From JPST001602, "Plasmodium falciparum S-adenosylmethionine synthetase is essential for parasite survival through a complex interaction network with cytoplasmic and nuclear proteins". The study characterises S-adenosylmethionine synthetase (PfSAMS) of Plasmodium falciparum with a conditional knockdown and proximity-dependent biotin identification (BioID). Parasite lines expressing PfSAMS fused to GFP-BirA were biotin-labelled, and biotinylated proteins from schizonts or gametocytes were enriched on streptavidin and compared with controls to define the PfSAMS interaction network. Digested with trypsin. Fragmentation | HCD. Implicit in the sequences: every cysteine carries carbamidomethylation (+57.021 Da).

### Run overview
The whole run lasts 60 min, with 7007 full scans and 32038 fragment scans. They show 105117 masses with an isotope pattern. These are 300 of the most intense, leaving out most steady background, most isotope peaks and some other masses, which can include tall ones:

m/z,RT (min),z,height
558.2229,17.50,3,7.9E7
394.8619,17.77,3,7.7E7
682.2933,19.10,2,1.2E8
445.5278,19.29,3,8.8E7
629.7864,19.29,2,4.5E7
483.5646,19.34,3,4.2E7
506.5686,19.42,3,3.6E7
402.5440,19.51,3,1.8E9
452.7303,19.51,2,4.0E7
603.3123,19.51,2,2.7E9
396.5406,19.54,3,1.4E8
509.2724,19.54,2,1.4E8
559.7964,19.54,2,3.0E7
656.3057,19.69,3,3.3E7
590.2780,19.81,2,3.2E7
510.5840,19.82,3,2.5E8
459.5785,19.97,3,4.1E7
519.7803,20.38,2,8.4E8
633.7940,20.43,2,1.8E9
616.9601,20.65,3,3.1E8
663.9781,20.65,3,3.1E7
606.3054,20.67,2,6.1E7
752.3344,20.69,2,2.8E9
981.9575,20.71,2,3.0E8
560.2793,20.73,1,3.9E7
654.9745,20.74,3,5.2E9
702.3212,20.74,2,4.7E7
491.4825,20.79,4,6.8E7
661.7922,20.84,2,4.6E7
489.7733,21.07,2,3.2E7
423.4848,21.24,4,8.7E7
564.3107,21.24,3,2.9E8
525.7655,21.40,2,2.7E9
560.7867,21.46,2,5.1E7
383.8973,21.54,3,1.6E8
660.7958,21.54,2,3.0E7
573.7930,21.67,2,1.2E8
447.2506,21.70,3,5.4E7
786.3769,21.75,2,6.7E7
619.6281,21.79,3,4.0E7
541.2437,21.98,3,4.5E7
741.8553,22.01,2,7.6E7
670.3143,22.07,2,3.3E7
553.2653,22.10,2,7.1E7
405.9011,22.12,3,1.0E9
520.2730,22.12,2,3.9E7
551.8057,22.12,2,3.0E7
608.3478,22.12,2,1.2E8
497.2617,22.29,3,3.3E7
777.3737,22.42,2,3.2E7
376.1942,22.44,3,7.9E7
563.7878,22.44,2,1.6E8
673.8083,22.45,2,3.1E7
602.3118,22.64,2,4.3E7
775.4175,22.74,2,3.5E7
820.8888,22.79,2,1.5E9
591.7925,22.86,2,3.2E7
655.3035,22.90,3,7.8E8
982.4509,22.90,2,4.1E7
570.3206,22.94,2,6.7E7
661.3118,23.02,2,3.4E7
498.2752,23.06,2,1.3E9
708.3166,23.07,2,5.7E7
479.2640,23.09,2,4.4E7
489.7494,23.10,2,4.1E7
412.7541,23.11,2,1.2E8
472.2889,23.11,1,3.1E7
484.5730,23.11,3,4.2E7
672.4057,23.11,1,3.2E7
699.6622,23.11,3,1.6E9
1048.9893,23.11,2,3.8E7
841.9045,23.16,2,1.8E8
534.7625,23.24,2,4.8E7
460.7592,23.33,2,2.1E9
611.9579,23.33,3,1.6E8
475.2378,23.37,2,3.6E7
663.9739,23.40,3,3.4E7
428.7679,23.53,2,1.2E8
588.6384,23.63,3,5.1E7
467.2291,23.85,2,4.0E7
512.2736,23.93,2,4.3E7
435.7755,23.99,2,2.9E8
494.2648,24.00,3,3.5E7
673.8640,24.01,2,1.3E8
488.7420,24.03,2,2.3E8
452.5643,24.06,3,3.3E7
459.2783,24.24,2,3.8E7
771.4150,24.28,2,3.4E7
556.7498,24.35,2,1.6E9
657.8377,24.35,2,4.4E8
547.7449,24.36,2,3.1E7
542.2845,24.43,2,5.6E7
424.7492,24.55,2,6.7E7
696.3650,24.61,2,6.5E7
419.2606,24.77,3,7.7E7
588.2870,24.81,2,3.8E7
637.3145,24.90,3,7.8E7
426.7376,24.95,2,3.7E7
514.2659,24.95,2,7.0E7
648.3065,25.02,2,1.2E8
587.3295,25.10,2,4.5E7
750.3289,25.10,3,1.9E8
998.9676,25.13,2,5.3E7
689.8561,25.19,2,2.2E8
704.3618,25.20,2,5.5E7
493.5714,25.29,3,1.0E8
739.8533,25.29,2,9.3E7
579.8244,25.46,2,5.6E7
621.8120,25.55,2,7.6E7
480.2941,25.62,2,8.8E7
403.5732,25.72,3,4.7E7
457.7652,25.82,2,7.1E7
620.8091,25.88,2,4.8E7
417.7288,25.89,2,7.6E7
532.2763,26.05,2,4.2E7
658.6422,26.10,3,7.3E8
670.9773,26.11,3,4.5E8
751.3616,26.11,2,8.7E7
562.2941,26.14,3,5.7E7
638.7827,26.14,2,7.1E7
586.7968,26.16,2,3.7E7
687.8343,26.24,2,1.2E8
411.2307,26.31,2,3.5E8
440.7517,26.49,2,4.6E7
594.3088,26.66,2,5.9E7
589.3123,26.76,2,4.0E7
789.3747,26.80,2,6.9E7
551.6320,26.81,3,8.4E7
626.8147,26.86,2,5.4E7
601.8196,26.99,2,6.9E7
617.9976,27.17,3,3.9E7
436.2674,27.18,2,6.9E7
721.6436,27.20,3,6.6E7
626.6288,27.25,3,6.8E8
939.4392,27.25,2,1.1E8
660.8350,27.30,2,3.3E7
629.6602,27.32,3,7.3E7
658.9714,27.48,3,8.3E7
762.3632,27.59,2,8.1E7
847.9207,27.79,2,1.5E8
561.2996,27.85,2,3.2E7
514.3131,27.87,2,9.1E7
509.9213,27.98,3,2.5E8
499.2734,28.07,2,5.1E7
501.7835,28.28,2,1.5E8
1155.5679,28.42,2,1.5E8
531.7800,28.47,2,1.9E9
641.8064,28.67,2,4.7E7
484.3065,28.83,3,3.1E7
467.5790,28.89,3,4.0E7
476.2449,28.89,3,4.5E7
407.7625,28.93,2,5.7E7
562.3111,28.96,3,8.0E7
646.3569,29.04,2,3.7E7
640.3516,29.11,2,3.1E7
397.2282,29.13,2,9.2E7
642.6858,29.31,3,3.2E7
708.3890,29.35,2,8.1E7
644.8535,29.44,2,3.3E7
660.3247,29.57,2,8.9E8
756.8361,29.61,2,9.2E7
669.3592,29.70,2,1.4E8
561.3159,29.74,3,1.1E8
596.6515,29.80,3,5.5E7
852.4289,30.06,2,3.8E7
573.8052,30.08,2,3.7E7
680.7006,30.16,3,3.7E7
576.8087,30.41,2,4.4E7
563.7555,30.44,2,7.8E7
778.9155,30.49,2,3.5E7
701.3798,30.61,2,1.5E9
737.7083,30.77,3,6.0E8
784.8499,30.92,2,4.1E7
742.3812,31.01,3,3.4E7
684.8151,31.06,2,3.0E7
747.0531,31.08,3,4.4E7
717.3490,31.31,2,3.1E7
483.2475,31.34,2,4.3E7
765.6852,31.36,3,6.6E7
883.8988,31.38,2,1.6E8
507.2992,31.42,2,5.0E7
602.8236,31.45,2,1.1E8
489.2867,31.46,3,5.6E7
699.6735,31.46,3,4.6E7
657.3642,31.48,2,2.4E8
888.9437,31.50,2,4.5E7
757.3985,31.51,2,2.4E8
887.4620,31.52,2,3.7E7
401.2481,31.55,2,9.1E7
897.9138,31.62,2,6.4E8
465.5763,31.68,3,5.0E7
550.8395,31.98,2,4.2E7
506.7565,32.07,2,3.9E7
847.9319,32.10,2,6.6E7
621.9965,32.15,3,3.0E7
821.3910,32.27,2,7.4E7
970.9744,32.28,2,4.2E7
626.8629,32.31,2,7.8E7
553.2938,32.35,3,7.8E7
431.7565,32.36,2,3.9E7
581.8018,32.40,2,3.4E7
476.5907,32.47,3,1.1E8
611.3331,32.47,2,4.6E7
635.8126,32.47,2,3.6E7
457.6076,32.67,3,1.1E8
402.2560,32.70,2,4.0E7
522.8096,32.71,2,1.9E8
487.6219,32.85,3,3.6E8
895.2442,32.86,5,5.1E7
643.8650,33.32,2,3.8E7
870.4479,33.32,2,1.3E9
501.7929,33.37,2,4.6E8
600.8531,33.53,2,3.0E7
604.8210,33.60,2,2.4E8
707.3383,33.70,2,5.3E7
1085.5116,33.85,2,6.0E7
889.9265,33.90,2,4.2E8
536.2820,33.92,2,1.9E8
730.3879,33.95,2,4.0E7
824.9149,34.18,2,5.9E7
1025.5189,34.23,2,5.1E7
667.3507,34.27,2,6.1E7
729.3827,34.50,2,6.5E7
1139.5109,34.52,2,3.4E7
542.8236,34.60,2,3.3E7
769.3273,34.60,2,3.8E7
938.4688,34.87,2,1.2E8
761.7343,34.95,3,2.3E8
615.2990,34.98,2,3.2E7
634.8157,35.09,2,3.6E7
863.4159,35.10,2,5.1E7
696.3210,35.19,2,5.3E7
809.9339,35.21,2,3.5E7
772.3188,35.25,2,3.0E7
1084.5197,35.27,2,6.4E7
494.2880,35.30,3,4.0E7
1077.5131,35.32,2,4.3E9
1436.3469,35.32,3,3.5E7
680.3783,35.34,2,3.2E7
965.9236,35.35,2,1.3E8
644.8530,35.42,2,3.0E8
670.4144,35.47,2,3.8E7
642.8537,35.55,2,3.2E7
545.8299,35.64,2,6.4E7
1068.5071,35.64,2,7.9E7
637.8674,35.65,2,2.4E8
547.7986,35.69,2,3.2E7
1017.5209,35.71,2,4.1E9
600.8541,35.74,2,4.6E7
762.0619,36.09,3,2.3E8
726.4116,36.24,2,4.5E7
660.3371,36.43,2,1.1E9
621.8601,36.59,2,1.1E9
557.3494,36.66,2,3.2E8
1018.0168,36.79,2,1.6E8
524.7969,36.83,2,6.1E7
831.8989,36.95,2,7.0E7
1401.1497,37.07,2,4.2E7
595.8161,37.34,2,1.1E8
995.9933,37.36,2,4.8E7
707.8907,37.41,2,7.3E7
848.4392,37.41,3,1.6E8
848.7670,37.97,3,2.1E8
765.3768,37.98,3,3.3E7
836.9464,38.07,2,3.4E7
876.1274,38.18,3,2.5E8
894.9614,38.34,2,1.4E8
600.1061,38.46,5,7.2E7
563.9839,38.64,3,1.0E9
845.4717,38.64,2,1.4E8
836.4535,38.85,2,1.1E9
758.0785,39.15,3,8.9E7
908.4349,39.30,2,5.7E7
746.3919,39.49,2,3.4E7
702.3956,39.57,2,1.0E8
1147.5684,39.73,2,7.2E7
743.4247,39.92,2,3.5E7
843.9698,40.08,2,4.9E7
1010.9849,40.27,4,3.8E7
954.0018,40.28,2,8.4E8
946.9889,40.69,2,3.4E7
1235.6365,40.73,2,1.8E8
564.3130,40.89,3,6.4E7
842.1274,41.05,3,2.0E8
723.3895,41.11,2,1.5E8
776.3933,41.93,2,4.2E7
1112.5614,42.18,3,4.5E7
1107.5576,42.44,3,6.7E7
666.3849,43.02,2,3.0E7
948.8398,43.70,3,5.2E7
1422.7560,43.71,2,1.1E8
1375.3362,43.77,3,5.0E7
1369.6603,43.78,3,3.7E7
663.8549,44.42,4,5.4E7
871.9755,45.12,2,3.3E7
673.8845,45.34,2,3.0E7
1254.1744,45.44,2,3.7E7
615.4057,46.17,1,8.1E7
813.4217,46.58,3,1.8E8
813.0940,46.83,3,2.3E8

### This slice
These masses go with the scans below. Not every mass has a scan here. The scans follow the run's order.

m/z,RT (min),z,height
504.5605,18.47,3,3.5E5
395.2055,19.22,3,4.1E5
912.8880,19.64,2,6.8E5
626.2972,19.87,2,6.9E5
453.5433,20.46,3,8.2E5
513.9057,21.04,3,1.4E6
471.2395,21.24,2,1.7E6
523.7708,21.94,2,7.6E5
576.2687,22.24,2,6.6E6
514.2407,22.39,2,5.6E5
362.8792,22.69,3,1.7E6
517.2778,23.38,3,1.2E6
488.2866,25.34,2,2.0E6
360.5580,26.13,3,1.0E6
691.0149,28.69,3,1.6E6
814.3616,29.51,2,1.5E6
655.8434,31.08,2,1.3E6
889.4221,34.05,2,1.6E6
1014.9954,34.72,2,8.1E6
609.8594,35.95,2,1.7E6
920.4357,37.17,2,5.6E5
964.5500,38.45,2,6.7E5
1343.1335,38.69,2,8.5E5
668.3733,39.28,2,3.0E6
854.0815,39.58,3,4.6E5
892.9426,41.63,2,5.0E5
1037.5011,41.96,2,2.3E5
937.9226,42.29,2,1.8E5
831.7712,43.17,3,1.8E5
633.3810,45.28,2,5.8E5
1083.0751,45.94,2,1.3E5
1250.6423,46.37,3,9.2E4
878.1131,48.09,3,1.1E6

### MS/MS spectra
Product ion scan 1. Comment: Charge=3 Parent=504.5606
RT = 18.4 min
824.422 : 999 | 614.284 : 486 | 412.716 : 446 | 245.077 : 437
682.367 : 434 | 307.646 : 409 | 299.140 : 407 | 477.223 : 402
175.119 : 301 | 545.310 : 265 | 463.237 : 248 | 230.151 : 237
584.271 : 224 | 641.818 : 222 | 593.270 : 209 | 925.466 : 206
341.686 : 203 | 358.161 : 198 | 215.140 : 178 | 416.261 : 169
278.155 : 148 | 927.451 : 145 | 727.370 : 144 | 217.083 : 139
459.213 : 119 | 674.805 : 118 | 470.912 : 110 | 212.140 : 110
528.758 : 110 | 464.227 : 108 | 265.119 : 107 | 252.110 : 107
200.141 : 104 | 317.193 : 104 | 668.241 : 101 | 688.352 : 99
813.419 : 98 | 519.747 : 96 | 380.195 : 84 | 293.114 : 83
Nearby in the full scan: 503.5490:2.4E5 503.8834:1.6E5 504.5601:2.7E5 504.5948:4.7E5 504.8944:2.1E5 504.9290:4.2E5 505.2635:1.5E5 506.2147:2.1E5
Putative peptide: YYEENMHEIQR [very strong, 99%]
Ion assignments:
  175.119 y1
  299.140 a2
  341.686 y5^2
  380.195 internal-HEI
  416.261 y3
  464.227 y7^2
  519.747 y8-H2O^2
  528.758 y8^2
  545.310 y4
  584.271 y9-H2O^2
  593.270 y9^2
  674.805 y10^2
  682.367 y5
  813.419 y6
  927.451 y7
Probably mixed in: TKDELTPLHCAAR [z=3] - b2 230.151, y3 317.193, y4 477.223, y5 614.284, b6 688.352, y6 727.370, y7 824.422, y8 925.466

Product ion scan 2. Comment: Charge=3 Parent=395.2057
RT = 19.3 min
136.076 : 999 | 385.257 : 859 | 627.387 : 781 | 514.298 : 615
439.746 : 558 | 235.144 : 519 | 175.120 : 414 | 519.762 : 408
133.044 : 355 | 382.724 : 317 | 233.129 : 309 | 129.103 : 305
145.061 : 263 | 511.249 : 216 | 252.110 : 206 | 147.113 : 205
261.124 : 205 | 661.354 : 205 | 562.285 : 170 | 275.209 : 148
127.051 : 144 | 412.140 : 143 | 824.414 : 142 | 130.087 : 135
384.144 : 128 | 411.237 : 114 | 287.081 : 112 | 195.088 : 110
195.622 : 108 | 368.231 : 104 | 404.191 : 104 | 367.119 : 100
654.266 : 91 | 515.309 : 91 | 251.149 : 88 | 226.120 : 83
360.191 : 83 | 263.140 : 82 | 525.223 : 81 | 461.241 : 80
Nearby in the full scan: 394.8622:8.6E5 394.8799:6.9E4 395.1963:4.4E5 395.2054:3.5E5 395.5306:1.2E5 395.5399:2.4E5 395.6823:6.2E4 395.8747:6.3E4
Putative peptide: YVPYVGDDKK [very strong, 99%]
Ion assignments:
  129.103 y1-H2O
  130.087 y1-NH3
  136.076 Imm-Y
  147.113 y1
  195.622 y3^2
  235.144 a2
  263.140 b2
  275.209 y2
  360.191 b3
  461.241 y8^2
  562.285 y5
  661.354 y6
  824.414 y7

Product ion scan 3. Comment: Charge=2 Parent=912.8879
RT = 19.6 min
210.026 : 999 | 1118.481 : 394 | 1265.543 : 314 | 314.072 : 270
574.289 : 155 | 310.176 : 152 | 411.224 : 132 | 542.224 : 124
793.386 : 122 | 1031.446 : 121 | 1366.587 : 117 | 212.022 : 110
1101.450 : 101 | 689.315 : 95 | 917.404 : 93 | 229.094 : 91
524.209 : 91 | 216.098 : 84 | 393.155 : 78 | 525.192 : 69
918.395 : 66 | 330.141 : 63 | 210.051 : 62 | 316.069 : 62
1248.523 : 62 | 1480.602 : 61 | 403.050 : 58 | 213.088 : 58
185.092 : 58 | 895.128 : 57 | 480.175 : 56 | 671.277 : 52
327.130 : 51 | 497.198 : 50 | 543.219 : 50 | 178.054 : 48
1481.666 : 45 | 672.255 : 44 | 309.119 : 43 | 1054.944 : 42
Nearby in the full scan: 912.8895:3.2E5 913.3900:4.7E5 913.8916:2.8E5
Putative peptide: ETNNTFSNNNDYTYK [very strong, 99%]
Ion assignments:
  213.088 b2-H2O
  216.098 internal-TN
  229.094 internal-NN
  310.176 y2
  327.130 b3-H2O
  330.141 internal-TNN
  411.224 y3
  542.224 b5-H2O
  574.289 y4
  689.315 y5
  917.404 y7
  1031.446 y8
  1101.450 y9-NH3
  1118.481 y9
  1248.523 y10-NH3
  1265.543 y10
  1366.587 y11

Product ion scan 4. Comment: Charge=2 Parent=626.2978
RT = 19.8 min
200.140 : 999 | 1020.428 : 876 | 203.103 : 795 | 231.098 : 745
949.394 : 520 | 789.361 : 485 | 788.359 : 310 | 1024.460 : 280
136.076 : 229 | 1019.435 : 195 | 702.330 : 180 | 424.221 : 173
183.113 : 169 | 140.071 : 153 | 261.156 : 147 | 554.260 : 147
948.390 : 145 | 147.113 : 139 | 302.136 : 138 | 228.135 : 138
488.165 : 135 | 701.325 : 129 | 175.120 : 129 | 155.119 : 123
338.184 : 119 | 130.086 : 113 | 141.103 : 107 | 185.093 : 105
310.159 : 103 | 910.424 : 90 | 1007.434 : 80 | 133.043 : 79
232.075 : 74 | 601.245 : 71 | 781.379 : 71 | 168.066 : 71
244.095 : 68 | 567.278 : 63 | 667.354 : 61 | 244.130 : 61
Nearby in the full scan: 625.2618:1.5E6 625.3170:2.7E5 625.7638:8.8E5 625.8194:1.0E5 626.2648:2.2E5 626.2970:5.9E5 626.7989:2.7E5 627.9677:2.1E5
Putative peptide: NINEEDIYNK [very strong, 99%]
Ion assignments:
  130.086 y1-NH3
  136.076 Imm-Y
  147.113 y1
  200.140 a2
  228.135 b2
  244.130 y2-NH3
  261.156 y2
  424.221 y3
  488.165 internal-NEED
  781.379 y6
  910.424 y7
  1007.434 y8-NH3
  1024.460 y8
Probably mixed in: TEACSFSEYR [z=2] - y1 175.120, b2 231.098, b3 302.136, y2 338.184, y4 554.260, y5 701.325, y6 788.359, y7 948.390, y8 1019.435

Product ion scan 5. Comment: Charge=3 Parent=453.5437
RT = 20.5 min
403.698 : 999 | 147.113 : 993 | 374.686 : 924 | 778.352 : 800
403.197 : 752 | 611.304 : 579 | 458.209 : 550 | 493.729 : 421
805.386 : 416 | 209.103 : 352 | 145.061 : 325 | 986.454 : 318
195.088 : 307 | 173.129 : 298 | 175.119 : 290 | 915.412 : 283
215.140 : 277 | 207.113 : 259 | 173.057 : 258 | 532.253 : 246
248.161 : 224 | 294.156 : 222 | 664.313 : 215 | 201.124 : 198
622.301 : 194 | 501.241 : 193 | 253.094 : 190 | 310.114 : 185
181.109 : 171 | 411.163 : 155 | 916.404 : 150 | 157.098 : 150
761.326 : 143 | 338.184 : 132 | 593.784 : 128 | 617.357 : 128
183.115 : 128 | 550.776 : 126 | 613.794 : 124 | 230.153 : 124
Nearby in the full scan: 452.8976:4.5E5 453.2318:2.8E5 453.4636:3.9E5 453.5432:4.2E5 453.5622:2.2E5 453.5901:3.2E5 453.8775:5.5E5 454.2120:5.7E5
Putative peptide: no peptide assigned

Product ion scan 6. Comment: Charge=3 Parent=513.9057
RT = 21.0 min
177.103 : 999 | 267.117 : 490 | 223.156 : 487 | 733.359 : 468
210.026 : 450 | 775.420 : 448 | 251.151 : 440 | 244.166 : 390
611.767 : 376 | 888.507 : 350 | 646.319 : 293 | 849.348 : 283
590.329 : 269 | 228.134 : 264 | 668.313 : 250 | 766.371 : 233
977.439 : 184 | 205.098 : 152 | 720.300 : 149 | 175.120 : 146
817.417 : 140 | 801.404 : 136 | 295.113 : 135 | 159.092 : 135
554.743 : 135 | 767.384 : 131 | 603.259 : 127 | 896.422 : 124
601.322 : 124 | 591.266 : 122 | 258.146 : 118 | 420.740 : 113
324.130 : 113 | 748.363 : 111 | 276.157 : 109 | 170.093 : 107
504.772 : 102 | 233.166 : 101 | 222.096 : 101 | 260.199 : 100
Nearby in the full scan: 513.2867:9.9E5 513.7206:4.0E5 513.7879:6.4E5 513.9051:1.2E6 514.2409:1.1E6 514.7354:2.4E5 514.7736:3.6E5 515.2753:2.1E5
Putative peptide: GFINMKEEGEEEK [very strong, 99%]
Ion assignments:
  177.103 a2
  205.098 b2
  258.146 y2-H2O
  276.157 y2
  554.743 y9^2
  591.266 y5
  603.259 y10-NH3^2
  611.767 y10^2
  668.313 y11^2
  720.300 y6
  849.348 y7
  977.439 y8

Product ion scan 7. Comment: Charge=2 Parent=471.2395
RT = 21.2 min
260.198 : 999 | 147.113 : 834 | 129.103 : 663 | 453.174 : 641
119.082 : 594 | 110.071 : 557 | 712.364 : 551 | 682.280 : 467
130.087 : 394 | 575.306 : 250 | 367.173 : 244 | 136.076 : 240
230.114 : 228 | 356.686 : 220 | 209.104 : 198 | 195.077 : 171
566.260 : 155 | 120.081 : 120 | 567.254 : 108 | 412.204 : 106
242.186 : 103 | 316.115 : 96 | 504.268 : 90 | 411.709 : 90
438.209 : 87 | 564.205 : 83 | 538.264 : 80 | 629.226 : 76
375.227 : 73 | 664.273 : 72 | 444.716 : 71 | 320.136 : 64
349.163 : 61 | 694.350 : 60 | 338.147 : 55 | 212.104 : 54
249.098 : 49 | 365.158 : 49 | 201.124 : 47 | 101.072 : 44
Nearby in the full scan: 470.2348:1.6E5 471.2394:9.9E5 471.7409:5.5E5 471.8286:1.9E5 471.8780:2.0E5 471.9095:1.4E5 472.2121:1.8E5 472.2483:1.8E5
Putative peptide: TQHAEDIK [very strong, 99%]
Ion assignments:
  101.072 Imm-Q
  110.071 Imm-H
  129.103 y1-H2O
  130.087 y1-NH3
  147.113 y1
  209.104 internal-HA
  212.104 b2-H2O
  230.114 b2
  242.186 y2-H2O
  260.198 y2
  316.115 internal-AED
  320.136 internal-HAE-H2O
  338.147 internal-HAE
  349.163 b3-H2O
  356.686 y6^2
  367.173 b3
  375.227 y3
  411.709 y7-H2O^2
  412.204 y7-NH3^2
  438.209 b4
  453.174 internal-HAED
  504.268 y4
  567.254 b5
  575.306 y5
  664.273 b6-H2O
  682.280 b6
  694.350 y6-H2O
  712.364 y6

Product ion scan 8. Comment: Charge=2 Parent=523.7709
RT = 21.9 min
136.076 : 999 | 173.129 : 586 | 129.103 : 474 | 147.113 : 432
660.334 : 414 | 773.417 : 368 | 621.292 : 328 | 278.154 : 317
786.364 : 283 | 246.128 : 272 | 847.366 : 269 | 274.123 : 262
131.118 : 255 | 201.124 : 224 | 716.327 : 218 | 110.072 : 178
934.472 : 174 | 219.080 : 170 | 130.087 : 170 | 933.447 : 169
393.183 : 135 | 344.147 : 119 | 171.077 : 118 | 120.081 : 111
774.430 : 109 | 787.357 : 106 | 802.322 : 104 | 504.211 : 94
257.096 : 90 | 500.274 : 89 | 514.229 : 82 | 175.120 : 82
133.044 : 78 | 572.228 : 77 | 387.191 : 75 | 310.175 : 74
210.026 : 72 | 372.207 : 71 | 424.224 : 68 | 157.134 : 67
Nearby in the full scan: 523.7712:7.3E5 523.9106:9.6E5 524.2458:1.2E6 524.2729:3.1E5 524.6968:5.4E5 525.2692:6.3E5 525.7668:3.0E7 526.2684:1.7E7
Putative peptide: ICIGNDNIK [very strong, 99%]
Ion assignments:
  129.103 y1-H2O
  130.087 y1-NH3
  133.044 Imm-C(cam)
  147.113 y1
  246.128 a2
  274.123 b2
  660.334 y6
  773.417 y7
  933.447 y8

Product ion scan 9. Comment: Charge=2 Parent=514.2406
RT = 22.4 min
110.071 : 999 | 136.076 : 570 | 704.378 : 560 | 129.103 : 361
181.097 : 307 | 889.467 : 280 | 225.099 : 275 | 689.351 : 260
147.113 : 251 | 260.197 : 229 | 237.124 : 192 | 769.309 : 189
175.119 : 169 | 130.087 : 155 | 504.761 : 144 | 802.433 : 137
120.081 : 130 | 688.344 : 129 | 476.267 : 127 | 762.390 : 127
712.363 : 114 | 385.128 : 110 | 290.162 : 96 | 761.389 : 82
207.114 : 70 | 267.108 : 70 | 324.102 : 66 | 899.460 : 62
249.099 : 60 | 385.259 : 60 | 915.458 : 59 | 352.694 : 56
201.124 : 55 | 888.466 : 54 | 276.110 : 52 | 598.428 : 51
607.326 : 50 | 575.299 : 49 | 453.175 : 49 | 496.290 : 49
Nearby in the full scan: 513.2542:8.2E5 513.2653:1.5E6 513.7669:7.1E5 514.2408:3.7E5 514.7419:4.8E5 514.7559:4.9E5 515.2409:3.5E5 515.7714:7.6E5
Putative peptide: YCPSITMR [strong, 90%]
Ion assignments:
  136.076 Imm-Y
  175.119 y1
  324.102 b2
  352.694 y6^2
  607.326 y5
  704.378 y6

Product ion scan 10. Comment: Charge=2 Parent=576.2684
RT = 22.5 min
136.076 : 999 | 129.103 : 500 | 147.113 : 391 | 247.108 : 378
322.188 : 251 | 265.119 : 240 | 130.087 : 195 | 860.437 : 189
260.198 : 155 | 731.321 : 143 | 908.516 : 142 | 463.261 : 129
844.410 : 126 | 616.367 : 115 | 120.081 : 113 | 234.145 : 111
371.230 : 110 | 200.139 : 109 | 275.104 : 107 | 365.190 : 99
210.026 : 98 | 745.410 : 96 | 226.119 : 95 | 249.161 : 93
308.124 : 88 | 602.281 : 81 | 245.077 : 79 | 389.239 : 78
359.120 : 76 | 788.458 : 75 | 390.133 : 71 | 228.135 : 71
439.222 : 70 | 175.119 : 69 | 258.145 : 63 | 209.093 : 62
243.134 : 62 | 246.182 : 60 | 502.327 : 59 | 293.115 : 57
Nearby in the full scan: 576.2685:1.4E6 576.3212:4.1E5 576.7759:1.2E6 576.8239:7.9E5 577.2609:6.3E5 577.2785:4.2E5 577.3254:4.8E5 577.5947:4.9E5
Putative peptide: SGYIEYYEK [very strong, 99%]
Ion assignments:
  129.103 y1-H2O
  130.087 y1-NH3
  136.076 Imm-Y
  147.113 y1
  258.145 y2-H2O
  308.124 b3
  439.222 y3
  602.281 y4
  731.321 y5
  844.410 y6

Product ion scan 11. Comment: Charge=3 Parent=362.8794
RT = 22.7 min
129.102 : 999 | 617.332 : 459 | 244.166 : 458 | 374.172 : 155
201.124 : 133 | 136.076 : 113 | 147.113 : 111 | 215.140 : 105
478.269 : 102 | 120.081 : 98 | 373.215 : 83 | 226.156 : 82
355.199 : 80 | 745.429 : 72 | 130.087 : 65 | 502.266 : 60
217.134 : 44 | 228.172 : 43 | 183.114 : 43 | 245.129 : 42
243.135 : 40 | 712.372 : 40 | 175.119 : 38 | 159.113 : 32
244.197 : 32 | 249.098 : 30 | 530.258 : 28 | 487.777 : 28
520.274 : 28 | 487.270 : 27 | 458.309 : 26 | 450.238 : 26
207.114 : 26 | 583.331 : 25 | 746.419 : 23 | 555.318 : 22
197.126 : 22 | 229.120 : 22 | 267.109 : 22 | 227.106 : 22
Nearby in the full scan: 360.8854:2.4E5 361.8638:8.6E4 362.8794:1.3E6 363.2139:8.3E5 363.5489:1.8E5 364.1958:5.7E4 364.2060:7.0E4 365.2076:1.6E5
Putative peptide: IEVKPFEPK [very strong, 99%]
Ion assignments:
  120.081 Imm-F
  129.102 y1-H2O
  130.087 y1-NH3
  147.113 y1
  201.124 internal-EV-CO
  215.140 a2
  217.134 internal-PF-CO
  226.156 y2-H2O
  228.172 internal-VK
  229.120 internal-EV
  243.135 b2
  244.166 y2
  245.129 internal-PF
  355.199 y3-H2O
  373.215 y3
  374.172 internal-PFE
  478.269 y8-H2O^2
  487.270 y8^2
  502.266 y4-H2O
  520.274 y4
  617.332 y5
  745.429 y6

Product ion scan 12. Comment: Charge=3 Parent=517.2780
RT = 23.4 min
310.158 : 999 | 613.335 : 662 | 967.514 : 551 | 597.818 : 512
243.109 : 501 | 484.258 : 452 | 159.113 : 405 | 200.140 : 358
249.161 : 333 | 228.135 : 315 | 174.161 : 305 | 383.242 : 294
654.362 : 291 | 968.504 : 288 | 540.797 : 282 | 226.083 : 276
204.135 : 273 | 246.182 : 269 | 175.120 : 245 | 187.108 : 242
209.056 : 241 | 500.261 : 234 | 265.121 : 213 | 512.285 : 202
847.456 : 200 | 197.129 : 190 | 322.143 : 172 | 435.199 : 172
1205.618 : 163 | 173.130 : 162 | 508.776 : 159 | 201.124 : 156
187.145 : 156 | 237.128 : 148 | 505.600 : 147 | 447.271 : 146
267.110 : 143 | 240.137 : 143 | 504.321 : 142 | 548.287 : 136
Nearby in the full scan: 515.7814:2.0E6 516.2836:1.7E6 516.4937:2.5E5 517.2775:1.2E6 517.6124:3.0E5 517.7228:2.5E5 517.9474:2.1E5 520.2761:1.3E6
Putative peptide: NQINIK(bio)TEHVK [strong, 90%]
Ion assignments:
  226.083 b2-NH3
  243.109 b2
  246.182 y2
  383.242 y3
  484.258 y6^2
  512.285 y4
  540.797 y7^2
  597.818 y8^2
  613.335 y5
  654.362 y9^2
  967.514 y6

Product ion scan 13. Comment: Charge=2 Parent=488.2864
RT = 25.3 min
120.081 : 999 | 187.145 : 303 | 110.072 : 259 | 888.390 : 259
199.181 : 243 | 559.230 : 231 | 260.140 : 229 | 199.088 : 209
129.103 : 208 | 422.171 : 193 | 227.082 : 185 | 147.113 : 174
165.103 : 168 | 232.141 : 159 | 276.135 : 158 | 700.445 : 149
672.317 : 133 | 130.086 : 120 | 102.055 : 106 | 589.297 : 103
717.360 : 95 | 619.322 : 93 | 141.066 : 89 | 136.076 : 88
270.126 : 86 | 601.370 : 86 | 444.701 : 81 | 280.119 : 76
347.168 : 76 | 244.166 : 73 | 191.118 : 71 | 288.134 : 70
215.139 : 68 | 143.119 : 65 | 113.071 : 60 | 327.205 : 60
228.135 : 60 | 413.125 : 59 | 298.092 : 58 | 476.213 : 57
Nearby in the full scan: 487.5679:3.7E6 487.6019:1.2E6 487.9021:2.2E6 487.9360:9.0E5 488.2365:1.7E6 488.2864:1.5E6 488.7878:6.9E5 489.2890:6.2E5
Putative peptide: FQVLNVQK [strong, 90%]
Ion assignments:
  120.081 Imm-F
  129.103 y1-H2O
  130.086 y1-NH3
  147.113 y1
  276.135 b2
  327.205 internal-VLN
  601.370 y5
  700.445 y6

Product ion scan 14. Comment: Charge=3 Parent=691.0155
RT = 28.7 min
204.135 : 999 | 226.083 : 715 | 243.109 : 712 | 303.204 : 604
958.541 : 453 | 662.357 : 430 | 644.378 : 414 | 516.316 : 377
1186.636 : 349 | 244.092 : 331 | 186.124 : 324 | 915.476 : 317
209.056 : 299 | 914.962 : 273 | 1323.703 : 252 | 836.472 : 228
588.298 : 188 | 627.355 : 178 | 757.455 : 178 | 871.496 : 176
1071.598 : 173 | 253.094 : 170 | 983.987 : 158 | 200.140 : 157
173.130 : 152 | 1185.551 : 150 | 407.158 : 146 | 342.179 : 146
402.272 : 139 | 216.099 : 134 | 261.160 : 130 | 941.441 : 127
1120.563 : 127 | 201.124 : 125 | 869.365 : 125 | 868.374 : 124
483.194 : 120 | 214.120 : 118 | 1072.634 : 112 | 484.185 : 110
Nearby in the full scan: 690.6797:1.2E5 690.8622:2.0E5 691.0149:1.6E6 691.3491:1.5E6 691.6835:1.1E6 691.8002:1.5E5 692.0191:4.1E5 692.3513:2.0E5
Putative peptide: NQNEYVHDISNIQNVVGK [very strong, 99%]
Ion assignments:
  173.130 internal-IS-CO
  186.124 y2-H2O
  201.124 internal-IS
  204.135 y2
  214.120 internal-NV
  216.099 internal-NE-CO
  226.083 b2-NH3
  243.109 b2
  244.092 internal-NE
  253.094 internal-HD
  303.204 y3
  342.179 internal-QNV
  402.272 y4
  407.158 internal-NEY
  516.316 y5
  627.355 y6-NH3
  644.378 y6
  662.357 y12^2
  757.455 y7
  868.374 b7-NH3
  871.496 y8
  914.962 y16^2
  958.541 y9
  1186.636 y11
  1323.703 y12

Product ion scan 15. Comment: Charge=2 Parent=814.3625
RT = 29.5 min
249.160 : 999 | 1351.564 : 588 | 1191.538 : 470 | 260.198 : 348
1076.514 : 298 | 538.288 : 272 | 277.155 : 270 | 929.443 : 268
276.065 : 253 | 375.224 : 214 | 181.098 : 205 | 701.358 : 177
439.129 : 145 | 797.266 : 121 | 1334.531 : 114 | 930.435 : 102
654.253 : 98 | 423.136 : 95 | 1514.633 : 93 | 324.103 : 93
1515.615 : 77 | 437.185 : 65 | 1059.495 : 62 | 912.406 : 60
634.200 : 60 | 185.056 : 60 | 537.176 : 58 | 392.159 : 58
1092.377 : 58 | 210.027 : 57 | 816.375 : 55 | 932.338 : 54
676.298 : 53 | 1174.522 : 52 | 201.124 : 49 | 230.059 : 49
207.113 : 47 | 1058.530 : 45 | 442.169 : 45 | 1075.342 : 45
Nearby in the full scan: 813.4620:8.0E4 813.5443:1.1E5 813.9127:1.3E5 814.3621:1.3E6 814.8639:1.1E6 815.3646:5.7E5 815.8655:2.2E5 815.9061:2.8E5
Putative peptide: IYCDFNNYYDLK [very strong, 99%]
Ion assignments:
  249.160 a2
  260.198 y2
  276.065 internal-CD
  277.155 b2
  324.103 internal-YC
  375.224 y3
  392.159 internal-NNY
  423.136 internal-CDF
  437.185 b3
  439.129 internal-YCD
  537.176 internal-CDFN
  538.288 y4
  676.298 y10^2
  701.358 y5
  912.406 y7-NH3
  929.443 y7
  1059.495 y8-NH3
  1076.514 y8
  1174.522 y9-NH3
  1191.538 y9
  1334.531 y10-NH3
  1351.564 y10
  1514.633 y11

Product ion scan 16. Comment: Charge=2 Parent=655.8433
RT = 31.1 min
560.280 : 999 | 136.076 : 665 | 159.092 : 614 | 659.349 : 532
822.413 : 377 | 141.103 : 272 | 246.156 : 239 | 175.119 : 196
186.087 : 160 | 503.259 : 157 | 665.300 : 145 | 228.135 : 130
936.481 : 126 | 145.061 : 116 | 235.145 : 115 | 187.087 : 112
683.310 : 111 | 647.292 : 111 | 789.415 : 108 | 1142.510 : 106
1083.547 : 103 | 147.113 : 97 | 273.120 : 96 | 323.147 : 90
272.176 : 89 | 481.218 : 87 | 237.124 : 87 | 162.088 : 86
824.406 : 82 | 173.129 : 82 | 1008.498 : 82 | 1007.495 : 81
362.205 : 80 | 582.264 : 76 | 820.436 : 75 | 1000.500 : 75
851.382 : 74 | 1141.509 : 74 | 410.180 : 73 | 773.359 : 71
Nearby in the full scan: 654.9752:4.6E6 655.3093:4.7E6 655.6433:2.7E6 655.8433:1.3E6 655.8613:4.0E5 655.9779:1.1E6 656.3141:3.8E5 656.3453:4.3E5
Putative peptide: GAVFFDNVVNTK [strong, 90%]
Ion assignments:
  147.113 y1
  228.135 b3
  362.205 y3
  789.415 y7
  936.481 y8
  1083.547 y9
Probably mixed in: NAHSATTWSGQYVGGAEAR [z=3] - y1 175.119, b2 186.087, y2 246.156, b3 323.147, b4 410.180, b5 481.218, y5 503.259, y6 560.280, b6 582.264, y7 659.349, b7 683.310, y8 822.413, y10 1007.495, b11 1141.509

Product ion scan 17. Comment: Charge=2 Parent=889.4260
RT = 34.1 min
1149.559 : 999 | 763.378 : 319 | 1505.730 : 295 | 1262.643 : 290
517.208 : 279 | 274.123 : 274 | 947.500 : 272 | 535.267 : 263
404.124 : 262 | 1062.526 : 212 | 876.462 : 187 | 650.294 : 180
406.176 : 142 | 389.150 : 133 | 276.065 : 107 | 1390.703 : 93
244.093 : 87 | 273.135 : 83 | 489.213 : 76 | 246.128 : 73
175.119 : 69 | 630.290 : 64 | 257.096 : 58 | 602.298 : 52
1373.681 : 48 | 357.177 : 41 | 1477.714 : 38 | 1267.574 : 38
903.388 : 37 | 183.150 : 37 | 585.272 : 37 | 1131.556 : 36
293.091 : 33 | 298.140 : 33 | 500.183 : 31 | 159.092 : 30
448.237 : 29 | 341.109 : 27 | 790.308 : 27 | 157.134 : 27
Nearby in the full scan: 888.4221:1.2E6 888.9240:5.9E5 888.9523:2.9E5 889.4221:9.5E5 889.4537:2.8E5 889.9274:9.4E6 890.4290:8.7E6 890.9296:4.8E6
Putative peptide: NWPIDEDINIYEEK [weak, 60%]; alternatively SGWGELSASTEWKDPK [very weak, 5%]; alternatively something else [very weak, 35%]
Ion assignments, assuming the first:
  159.092 Imm-W
  273.135 a2
  1267.574 y10
  1477.714 y12

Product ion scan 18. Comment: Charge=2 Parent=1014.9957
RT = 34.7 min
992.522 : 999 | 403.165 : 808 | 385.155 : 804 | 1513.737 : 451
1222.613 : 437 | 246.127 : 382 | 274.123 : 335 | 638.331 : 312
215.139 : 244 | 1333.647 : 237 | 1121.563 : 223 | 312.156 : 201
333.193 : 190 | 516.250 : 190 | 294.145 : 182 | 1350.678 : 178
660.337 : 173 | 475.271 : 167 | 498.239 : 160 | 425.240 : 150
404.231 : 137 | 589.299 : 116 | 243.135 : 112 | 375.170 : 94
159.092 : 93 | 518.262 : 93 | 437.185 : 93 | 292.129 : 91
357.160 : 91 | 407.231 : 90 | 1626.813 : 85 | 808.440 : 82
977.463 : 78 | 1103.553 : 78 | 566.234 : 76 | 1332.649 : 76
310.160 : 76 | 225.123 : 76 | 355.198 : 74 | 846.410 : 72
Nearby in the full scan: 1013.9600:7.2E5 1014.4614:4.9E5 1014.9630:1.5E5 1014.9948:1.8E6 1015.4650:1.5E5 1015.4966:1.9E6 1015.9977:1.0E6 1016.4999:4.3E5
Putative peptide: EICIYQTEPSGIYAAWK [very strong, 99%]
Ion assignments:
  159.092 Imm-W
  215.139 a2
  225.123 b2-H2O
  243.135 b2
  246.127 internal-IC-CO
  274.123 internal-IC
  292.129 internal-YQ
  333.193 y2
  355.198 internal-PSGI
  375.170 a3
  385.155 b3-H2O
  403.165 b3
  404.231 y3
  437.185 internal-CIY
  475.271 y4
  498.239 b4-H2O
  516.250 b4
  518.262 internal-PSGIY
  589.299 internal-PSGIYA
  638.331 y5
  808.440 y7
  992.522 y9
  1103.553 y10-H2O
  1121.563 y10
  1222.613 y11
  1333.647 y12-NH3
  1350.678 y12
  1513.737 y13
  1626.813 y14

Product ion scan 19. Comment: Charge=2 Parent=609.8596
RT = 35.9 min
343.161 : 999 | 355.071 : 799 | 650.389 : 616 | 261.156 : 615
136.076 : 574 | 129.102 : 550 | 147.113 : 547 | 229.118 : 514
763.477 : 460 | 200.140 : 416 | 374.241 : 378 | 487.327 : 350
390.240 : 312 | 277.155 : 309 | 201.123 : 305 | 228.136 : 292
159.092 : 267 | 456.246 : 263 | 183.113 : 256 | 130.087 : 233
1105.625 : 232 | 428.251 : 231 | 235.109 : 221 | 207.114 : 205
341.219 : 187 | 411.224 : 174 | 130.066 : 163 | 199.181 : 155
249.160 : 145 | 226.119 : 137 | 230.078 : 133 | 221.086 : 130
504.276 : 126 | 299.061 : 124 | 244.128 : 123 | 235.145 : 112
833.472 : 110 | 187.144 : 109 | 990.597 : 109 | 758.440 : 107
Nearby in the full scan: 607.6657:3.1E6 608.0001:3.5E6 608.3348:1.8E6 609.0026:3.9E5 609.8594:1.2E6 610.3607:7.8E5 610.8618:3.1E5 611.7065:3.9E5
Putative peptide: IDNLIYILNK [very strong, 99%]
Ion assignments:
  129.102 y1-H2O
  130.087 y1-NH3
  136.076 Imm-Y
  147.113 y1
  200.140 internal-NL-CO
  201.123 a2
  228.136 internal-NL
  229.118 b2
  230.078 internal-DN
  244.128 y2-NH3
  249.160 internal-IY-CO
  261.156 y2
  277.155 internal-IY
  341.219 internal-NLI
  343.161 b3
  374.241 y3
  390.240 internal-LIY
  428.251 a4
  456.246 b4
  487.327 y4
  650.389 y5
  763.477 y6
  990.597 y8
  1105.625 y9

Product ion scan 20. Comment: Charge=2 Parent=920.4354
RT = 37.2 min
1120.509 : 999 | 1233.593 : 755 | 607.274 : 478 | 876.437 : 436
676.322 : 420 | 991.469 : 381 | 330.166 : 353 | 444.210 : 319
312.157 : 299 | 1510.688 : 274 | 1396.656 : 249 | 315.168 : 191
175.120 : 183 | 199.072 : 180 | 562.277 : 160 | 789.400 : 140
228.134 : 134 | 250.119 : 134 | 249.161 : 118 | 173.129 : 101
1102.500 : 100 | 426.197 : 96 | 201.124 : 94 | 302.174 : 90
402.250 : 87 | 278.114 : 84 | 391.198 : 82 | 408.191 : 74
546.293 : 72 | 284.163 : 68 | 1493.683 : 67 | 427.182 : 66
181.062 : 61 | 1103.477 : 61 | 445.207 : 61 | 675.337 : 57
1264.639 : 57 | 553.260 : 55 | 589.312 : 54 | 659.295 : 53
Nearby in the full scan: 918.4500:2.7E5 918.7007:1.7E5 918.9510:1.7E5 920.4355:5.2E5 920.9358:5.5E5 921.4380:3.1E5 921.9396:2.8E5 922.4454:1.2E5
Putative peptide: (ac)-SSLNYIEDSINCNIR [very strong, 99%]
Ion assignments:
  173.129 internal-SL-CO
  175.120 y1
  199.072 b2-H2O
  201.124 internal-SL
  228.134 internal-LN
  250.119 internal-NY-CO
  278.114 internal-NY
  302.174 a3
  312.157 b3-H2O
  315.168 internal-SLN
  330.166 b3
  391.198 internal-LNY
  402.250 y3
  426.197 b4-H2O
  427.182 b4-NH3
  444.210 b4
  562.277 y4
  607.274 b5
  659.295 y5-NH3
  676.322 y5
  789.400 y6
  876.437 y7
  991.469 y8
  1102.500 y9-H2O
  1103.477 y9-NH3
  1120.509 y9
  1233.593 y10
  1396.656 y11
  1493.683 y12-NH3
  1510.688 y12

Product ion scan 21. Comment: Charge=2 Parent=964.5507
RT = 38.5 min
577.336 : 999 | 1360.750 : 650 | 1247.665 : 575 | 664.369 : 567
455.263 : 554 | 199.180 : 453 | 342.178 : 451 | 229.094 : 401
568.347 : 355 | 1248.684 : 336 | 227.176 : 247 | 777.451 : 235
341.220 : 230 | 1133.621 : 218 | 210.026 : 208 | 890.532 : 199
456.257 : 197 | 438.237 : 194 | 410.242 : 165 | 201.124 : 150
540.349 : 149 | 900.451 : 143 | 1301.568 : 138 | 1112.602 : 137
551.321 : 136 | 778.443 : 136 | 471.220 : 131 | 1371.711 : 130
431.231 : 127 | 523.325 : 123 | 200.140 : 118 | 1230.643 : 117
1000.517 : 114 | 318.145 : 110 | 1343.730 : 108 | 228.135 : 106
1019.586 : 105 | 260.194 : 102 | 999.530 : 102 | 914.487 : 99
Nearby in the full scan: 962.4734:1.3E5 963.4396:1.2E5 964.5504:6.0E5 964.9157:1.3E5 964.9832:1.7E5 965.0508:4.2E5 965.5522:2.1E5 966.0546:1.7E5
Putative peptide: LINNIINNEILSPGYIK [very strong, 99%]
Ion assignments:
  199.180 a2
  200.140 internal-IN-CO
  201.124 internal-LS
  227.176 b2
  228.135 internal-IN
  229.094 internal-NN
  318.145 internal-PGY
  341.220 b3
  342.178 internal-INN
  431.231 internal-PGYI
  438.237 b4-NH3
  455.263 b4
  471.220 internal-INNE
  540.349 a5
  551.321 b5-NH3
  568.347 b5
  577.336 y5
  664.369 y6
  777.451 y7
  778.443 b7-NH3
  890.532 y8
  1019.586 y9
  1133.621 y10
  1230.643 y11-NH3
  1247.665 y11
  1343.730 y12-NH3
  1360.750 y12

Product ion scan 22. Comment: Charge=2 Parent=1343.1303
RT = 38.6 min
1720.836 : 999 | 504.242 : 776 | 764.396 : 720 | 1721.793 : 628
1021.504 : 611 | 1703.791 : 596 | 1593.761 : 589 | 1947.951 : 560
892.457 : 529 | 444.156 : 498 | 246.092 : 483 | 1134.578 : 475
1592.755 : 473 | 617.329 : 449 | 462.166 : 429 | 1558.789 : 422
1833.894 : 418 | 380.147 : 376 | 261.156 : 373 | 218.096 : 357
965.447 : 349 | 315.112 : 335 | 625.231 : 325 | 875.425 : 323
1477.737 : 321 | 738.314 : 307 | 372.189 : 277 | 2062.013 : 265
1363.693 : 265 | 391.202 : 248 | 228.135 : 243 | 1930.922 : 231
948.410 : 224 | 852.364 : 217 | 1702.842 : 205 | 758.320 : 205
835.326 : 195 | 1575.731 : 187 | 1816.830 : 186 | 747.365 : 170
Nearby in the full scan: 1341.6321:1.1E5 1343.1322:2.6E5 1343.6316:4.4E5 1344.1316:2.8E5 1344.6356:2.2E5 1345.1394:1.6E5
Putative peptide: NMSEYLNIQDNTQLEQFLNENK [very strong, 99%]
Ion assignments:
  218.096 a2
  228.135 internal-LN
  246.092 b2
  261.156 y2
  315.112 b3-H2O
  372.189 y3-H2O
  380.147 internal-SEY
  391.202 internal-YLN
  444.156 b4-H2O
  462.166 b4
  504.242 y4
  617.329 y5
  625.231 b5
  738.314 b6
  747.365 y6-NH3
  764.396 y6
  835.326 b7-NH3
  852.364 b7
  875.425 y7-NH3
  892.457 y7
  948.410 b8-NH3
  965.447 b8
  1021.504 y8
  1134.578 y9
  1363.693 y11
  1477.737 y12
  1575.731 y13-NH3
  1592.755 y13
  1593.761 y13 iso1
  1703.791 y14-NH3
  1720.836 y14
  1833.894 y15
  1930.922 y16-NH3
  1947.951 y16

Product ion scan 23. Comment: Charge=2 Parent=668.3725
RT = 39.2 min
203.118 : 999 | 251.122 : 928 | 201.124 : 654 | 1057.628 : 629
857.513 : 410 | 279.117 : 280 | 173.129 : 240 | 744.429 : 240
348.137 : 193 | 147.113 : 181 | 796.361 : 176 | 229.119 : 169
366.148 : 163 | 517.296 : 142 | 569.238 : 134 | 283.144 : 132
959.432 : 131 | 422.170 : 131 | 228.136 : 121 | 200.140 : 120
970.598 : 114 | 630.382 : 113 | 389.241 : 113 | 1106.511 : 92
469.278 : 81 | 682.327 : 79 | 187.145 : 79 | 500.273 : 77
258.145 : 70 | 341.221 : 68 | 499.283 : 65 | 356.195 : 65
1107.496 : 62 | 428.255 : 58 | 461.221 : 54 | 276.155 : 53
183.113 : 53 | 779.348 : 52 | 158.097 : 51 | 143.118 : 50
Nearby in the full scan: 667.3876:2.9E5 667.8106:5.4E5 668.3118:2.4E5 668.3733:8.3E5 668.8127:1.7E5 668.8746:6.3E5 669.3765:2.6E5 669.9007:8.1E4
Putative peptide: FMSILNLQLEK [very strong, 99%]
Ion assignments:
  147.113 y1
  173.129 internal-SI-CO
  183.113 internal-SI-H2O
  200.140 internal-LN-CO
  201.124 internal-SI
  228.136 internal-LN
  251.122 a2
  258.145 y2-H2O
  276.155 y2
  279.117 b2
  341.221 internal-ILN
  348.137 b3-H2O
  356.195 internal-NLQ
  366.148 b3
  389.241 y3
  428.255 internal-SILN
  461.221 b4-H2O
  469.278 internal-LNLQ
  499.283 y4-H2O
  500.273 y4-NH3
  517.296 y4
  630.382 y5
  744.429 y6
  857.513 y7
  970.598 y8
  1057.628 y9
Probably mixed in: DIFYNLFCDK [z=2] - b2 229.119, y3 422.170, y4 569.238, y5 682.327, y7 959.432

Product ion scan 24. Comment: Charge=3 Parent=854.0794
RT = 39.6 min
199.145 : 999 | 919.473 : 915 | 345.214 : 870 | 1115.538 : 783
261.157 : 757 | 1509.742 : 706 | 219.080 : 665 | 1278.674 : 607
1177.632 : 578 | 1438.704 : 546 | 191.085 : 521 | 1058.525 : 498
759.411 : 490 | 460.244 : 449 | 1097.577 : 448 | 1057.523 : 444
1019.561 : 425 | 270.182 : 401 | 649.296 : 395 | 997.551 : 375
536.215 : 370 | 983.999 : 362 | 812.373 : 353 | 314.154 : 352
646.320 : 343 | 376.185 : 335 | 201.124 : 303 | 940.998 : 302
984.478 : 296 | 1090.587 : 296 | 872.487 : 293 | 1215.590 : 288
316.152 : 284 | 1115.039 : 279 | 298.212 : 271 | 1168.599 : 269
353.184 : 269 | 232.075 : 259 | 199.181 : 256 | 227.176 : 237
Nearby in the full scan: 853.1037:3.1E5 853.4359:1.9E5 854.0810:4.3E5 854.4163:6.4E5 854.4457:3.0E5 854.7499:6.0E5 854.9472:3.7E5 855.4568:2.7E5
Putative peptide: MSIDFEPFRPINTSLYLCDNK [very strong, 99%]
Ion assignments:
  191.085 a2
  219.080 b2
  261.157 y2
  314.154 b3-H2O
  316.152 y5-H2O^2
  376.185 y3
  536.215 y4
  649.296 y5
  812.373 y6
  919.473 y15^2
  983.999 y16^2
  1057.523 y17^2
  1115.039 y18^2

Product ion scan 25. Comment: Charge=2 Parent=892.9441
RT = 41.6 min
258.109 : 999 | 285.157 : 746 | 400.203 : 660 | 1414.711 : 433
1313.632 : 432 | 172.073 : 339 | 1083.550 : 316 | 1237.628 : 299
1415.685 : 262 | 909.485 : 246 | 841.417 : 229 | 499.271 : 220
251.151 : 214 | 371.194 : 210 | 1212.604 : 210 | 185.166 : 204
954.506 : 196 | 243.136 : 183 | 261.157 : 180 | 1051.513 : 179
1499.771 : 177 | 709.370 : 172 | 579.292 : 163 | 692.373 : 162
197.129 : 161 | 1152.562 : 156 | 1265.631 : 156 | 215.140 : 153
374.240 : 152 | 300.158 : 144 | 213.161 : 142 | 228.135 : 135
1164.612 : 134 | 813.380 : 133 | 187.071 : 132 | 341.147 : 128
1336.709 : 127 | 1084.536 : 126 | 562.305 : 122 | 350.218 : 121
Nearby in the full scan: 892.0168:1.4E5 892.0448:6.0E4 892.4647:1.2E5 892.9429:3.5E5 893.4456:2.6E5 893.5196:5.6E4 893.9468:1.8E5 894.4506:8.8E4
Putative peptide: AGELTTEEIDNIVHIM [very strong, 99%]
Ion assignments:
  185.166 internal-IV-CO
  187.071 internal-GE
  197.129 internal-LT-H2O
  213.161 internal-IV
  215.140 internal-LT
  228.135 internal-NI
  243.136 internal-EL
  251.151 internal-HI
  258.109 b3
  300.158 internal-GEL
  350.218 internal-IVH
  371.194 b4
  400.203 y3
  499.271 y4
  709.370 y6-NH3
  841.417 y7
  954.506 y8
  1083.550 y9
  1212.604 y10
  1313.632 y11
  1414.711 y12

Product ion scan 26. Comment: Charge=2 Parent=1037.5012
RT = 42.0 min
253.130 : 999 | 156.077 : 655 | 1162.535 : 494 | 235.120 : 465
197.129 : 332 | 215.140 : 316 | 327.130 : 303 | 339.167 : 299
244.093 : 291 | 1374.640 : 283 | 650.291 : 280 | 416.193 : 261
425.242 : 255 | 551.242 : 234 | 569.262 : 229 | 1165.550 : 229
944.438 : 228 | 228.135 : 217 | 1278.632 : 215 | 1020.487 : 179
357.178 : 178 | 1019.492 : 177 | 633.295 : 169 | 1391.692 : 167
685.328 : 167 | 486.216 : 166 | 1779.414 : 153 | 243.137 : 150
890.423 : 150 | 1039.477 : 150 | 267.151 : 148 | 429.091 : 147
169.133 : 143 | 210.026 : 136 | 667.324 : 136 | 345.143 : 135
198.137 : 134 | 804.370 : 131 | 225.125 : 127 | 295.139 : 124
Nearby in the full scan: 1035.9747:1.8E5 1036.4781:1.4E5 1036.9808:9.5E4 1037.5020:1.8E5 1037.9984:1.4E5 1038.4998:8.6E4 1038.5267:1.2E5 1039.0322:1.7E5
Putative peptide: ELNETISTFEFIYAYPH [very strong, 99%]
Ion assignments:
  156.077 y1
  215.140 a2
  225.125 b2-H2O
  228.135 internal-LN
  235.120 y2-H2O
  243.137 b2
  244.093 internal-NE
  253.130 y2
  327.130 internal-NET-H2O
  339.167 b3-H2O
  345.143 internal-NET
  357.178 b3
  416.193 y3
  486.216 b4
  569.262 b5-H2O
  650.291 y5
  1039.477 y8
  1374.640 y11

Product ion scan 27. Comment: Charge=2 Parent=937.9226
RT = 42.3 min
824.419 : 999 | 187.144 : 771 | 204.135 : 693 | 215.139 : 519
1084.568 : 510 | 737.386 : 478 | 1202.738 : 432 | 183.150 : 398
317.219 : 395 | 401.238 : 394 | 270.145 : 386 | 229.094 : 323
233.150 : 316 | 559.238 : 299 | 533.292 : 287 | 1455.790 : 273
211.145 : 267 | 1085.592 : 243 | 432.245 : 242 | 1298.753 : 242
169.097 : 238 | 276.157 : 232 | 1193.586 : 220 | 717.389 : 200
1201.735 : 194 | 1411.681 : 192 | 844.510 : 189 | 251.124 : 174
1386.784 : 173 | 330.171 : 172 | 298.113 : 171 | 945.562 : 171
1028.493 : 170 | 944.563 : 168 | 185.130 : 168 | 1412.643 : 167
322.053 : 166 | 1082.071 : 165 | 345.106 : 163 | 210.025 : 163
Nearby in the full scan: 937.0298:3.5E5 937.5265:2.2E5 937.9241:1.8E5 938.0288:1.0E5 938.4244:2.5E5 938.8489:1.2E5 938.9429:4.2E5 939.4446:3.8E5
Putative peptide: none found

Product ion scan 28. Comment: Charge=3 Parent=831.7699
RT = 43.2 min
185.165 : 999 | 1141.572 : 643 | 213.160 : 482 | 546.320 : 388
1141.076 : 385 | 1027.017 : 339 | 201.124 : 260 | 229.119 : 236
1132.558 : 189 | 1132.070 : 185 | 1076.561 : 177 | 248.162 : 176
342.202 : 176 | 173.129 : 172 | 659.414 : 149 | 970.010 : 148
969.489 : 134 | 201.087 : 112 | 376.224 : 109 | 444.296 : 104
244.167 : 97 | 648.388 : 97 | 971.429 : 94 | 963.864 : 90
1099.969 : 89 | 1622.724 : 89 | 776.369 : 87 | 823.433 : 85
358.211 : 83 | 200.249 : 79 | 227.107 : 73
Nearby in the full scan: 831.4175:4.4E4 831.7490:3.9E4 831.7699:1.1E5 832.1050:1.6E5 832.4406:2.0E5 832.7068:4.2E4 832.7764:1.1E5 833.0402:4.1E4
Putative peptide: LVEVDEDFIRDEFNLIGLQTK [strong, 90%]
Ion assignments:
  185.165 a2
  201.124 internal-VE-CO
  213.160 b2
  229.119 internal-VE
  248.162 y2
  342.202 b3
  358.211 y3-H2O
  376.224 y3
  546.320 y5
  659.414 y6
  969.489 y16^2
  1027.017 y17^2
  1076.561 y18^2
  1132.070 y19-H2O^2
  1132.558 y19-NH3^2
  1141.076 y19^2
  1141.572 y19^2 iso1

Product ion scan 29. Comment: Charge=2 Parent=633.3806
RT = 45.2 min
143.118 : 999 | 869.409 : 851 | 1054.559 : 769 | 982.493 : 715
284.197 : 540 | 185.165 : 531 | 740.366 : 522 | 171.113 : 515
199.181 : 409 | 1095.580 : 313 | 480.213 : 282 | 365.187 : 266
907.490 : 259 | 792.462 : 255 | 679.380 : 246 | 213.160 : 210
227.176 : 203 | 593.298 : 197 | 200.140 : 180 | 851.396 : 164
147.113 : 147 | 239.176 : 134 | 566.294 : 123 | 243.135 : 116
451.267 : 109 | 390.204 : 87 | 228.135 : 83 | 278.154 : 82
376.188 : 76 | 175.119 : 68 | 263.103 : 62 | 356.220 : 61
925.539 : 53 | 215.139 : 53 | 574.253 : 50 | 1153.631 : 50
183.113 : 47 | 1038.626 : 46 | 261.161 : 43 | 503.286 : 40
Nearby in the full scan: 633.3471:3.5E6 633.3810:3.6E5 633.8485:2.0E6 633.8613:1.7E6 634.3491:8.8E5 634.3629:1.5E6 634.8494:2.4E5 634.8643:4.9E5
Putative peptide: NLIYELIFIK [very weak, 35%]; alternatively something else [moderate, 65%]
Ion assignments:
  147.113 y1
  200.140 a2
  228.135 b2
  925.539 y7
  1038.626 y8
Probably mixed in: GILLEFLDSMK [z=2] - b2 171.113, y2 278.154, b3 284.197, y3 365.187, y4 480.213, y5 593.298, y6 740.366, y7 869.409, y8 982.493, y9 1095.580

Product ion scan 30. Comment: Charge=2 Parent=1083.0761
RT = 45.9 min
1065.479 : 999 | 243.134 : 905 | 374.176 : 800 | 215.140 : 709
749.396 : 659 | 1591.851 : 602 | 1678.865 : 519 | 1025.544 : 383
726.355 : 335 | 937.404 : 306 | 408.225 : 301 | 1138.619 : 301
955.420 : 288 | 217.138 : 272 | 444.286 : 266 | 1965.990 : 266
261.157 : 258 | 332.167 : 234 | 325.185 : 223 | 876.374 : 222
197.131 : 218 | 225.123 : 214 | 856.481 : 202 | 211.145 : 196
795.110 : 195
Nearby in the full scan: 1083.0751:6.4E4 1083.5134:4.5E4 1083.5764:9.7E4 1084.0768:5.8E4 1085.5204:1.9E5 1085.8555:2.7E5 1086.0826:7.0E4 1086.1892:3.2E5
Putative peptide: EIMISPLNELYINNIFNK [very strong, 99%]
Ion assignments:
  211.145 internal-PL
  215.140 a2
  225.123 b2-H2O
  243.134 b2
  261.157 y2
  332.167 internal-MIS
  374.176 b3
  408.225 y3
  749.396 y6
  1025.544 y8
  1138.619 y9
  1591.851 y13

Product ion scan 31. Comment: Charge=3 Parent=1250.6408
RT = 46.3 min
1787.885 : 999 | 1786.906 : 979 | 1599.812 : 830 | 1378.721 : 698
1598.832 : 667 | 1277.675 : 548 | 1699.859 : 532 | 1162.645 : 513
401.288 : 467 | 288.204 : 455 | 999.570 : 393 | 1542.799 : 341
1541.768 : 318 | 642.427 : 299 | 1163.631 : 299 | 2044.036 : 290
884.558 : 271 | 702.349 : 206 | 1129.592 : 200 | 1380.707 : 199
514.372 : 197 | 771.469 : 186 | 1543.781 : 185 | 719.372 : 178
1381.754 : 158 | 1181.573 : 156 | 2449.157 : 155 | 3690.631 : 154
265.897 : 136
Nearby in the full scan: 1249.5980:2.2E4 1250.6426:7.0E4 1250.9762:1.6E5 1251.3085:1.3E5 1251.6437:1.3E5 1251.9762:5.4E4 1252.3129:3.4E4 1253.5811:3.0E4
Putative peptide: YSIGIANPISLNVNSYGTVSTGYTDYDLEQIILR [very strong, 99%]
Ion assignments:
  288.204 y2
  401.288 y3
  514.372 y4
  642.427 y5
  702.349 b7-NH3
  719.372 b7
  771.469 y6
  884.558 y7
  999.570 y8
  1162.645 y9
  1277.675 y10
  1378.721 y11
  1541.768 y12
  1599.812 y29-H2O^2
  1699.859 y14
  1786.906 y15
  2044.036 y18

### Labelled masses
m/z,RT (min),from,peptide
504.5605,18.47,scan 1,YYEENMHEIQR
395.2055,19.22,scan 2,YVPYVGDDKK
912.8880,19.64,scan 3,ETNNTFSNNNDYTYK
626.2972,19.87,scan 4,NINEEDIYNK
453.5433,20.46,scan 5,unknown
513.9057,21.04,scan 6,GFINMKEEGEEEK
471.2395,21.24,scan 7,TQHAEDIK
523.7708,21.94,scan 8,ICIGNDNIK
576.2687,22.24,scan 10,SGYIEYYEK
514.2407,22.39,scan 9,YCPSITMR
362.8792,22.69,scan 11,IEVKPFEPK
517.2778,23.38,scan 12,NQINIK(bio)TEHVK
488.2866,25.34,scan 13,FQVLNVQK
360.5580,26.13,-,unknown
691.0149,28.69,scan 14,NQNEYVHDISNIQNVVGK
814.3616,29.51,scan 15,IYCDFNNYYDLK
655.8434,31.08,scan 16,GAVFFDNVVNTK
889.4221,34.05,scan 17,NWPIDEDINIYEEK (uncertain)
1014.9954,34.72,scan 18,EICIYQTEPSGIYAAWK
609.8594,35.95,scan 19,IDNLIYILNK
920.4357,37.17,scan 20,(ac)-SSLNYIEDSINCNIR
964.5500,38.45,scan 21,LINNIINNEILSPGYIK
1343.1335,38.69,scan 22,NMSEYLNIQDNTQLEQFLNENK
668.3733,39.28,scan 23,FMSILNLQLEK
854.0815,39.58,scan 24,MSIDFEPFRPINTSLYLCDNK
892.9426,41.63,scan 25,AGELTTEEIDNIVHIM
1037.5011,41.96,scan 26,ELNETISTFEFIYAYPH
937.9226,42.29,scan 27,unknown
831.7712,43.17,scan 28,LVEVDEDFIRDEFNLIGLQTK
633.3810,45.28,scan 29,NLIYELIFIK (only a guess)
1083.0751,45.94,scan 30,EIMISPLNELYINNIFNK
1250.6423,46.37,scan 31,YSIGIANPISLNVNSYGTVSTGYTDYDLEQIILR
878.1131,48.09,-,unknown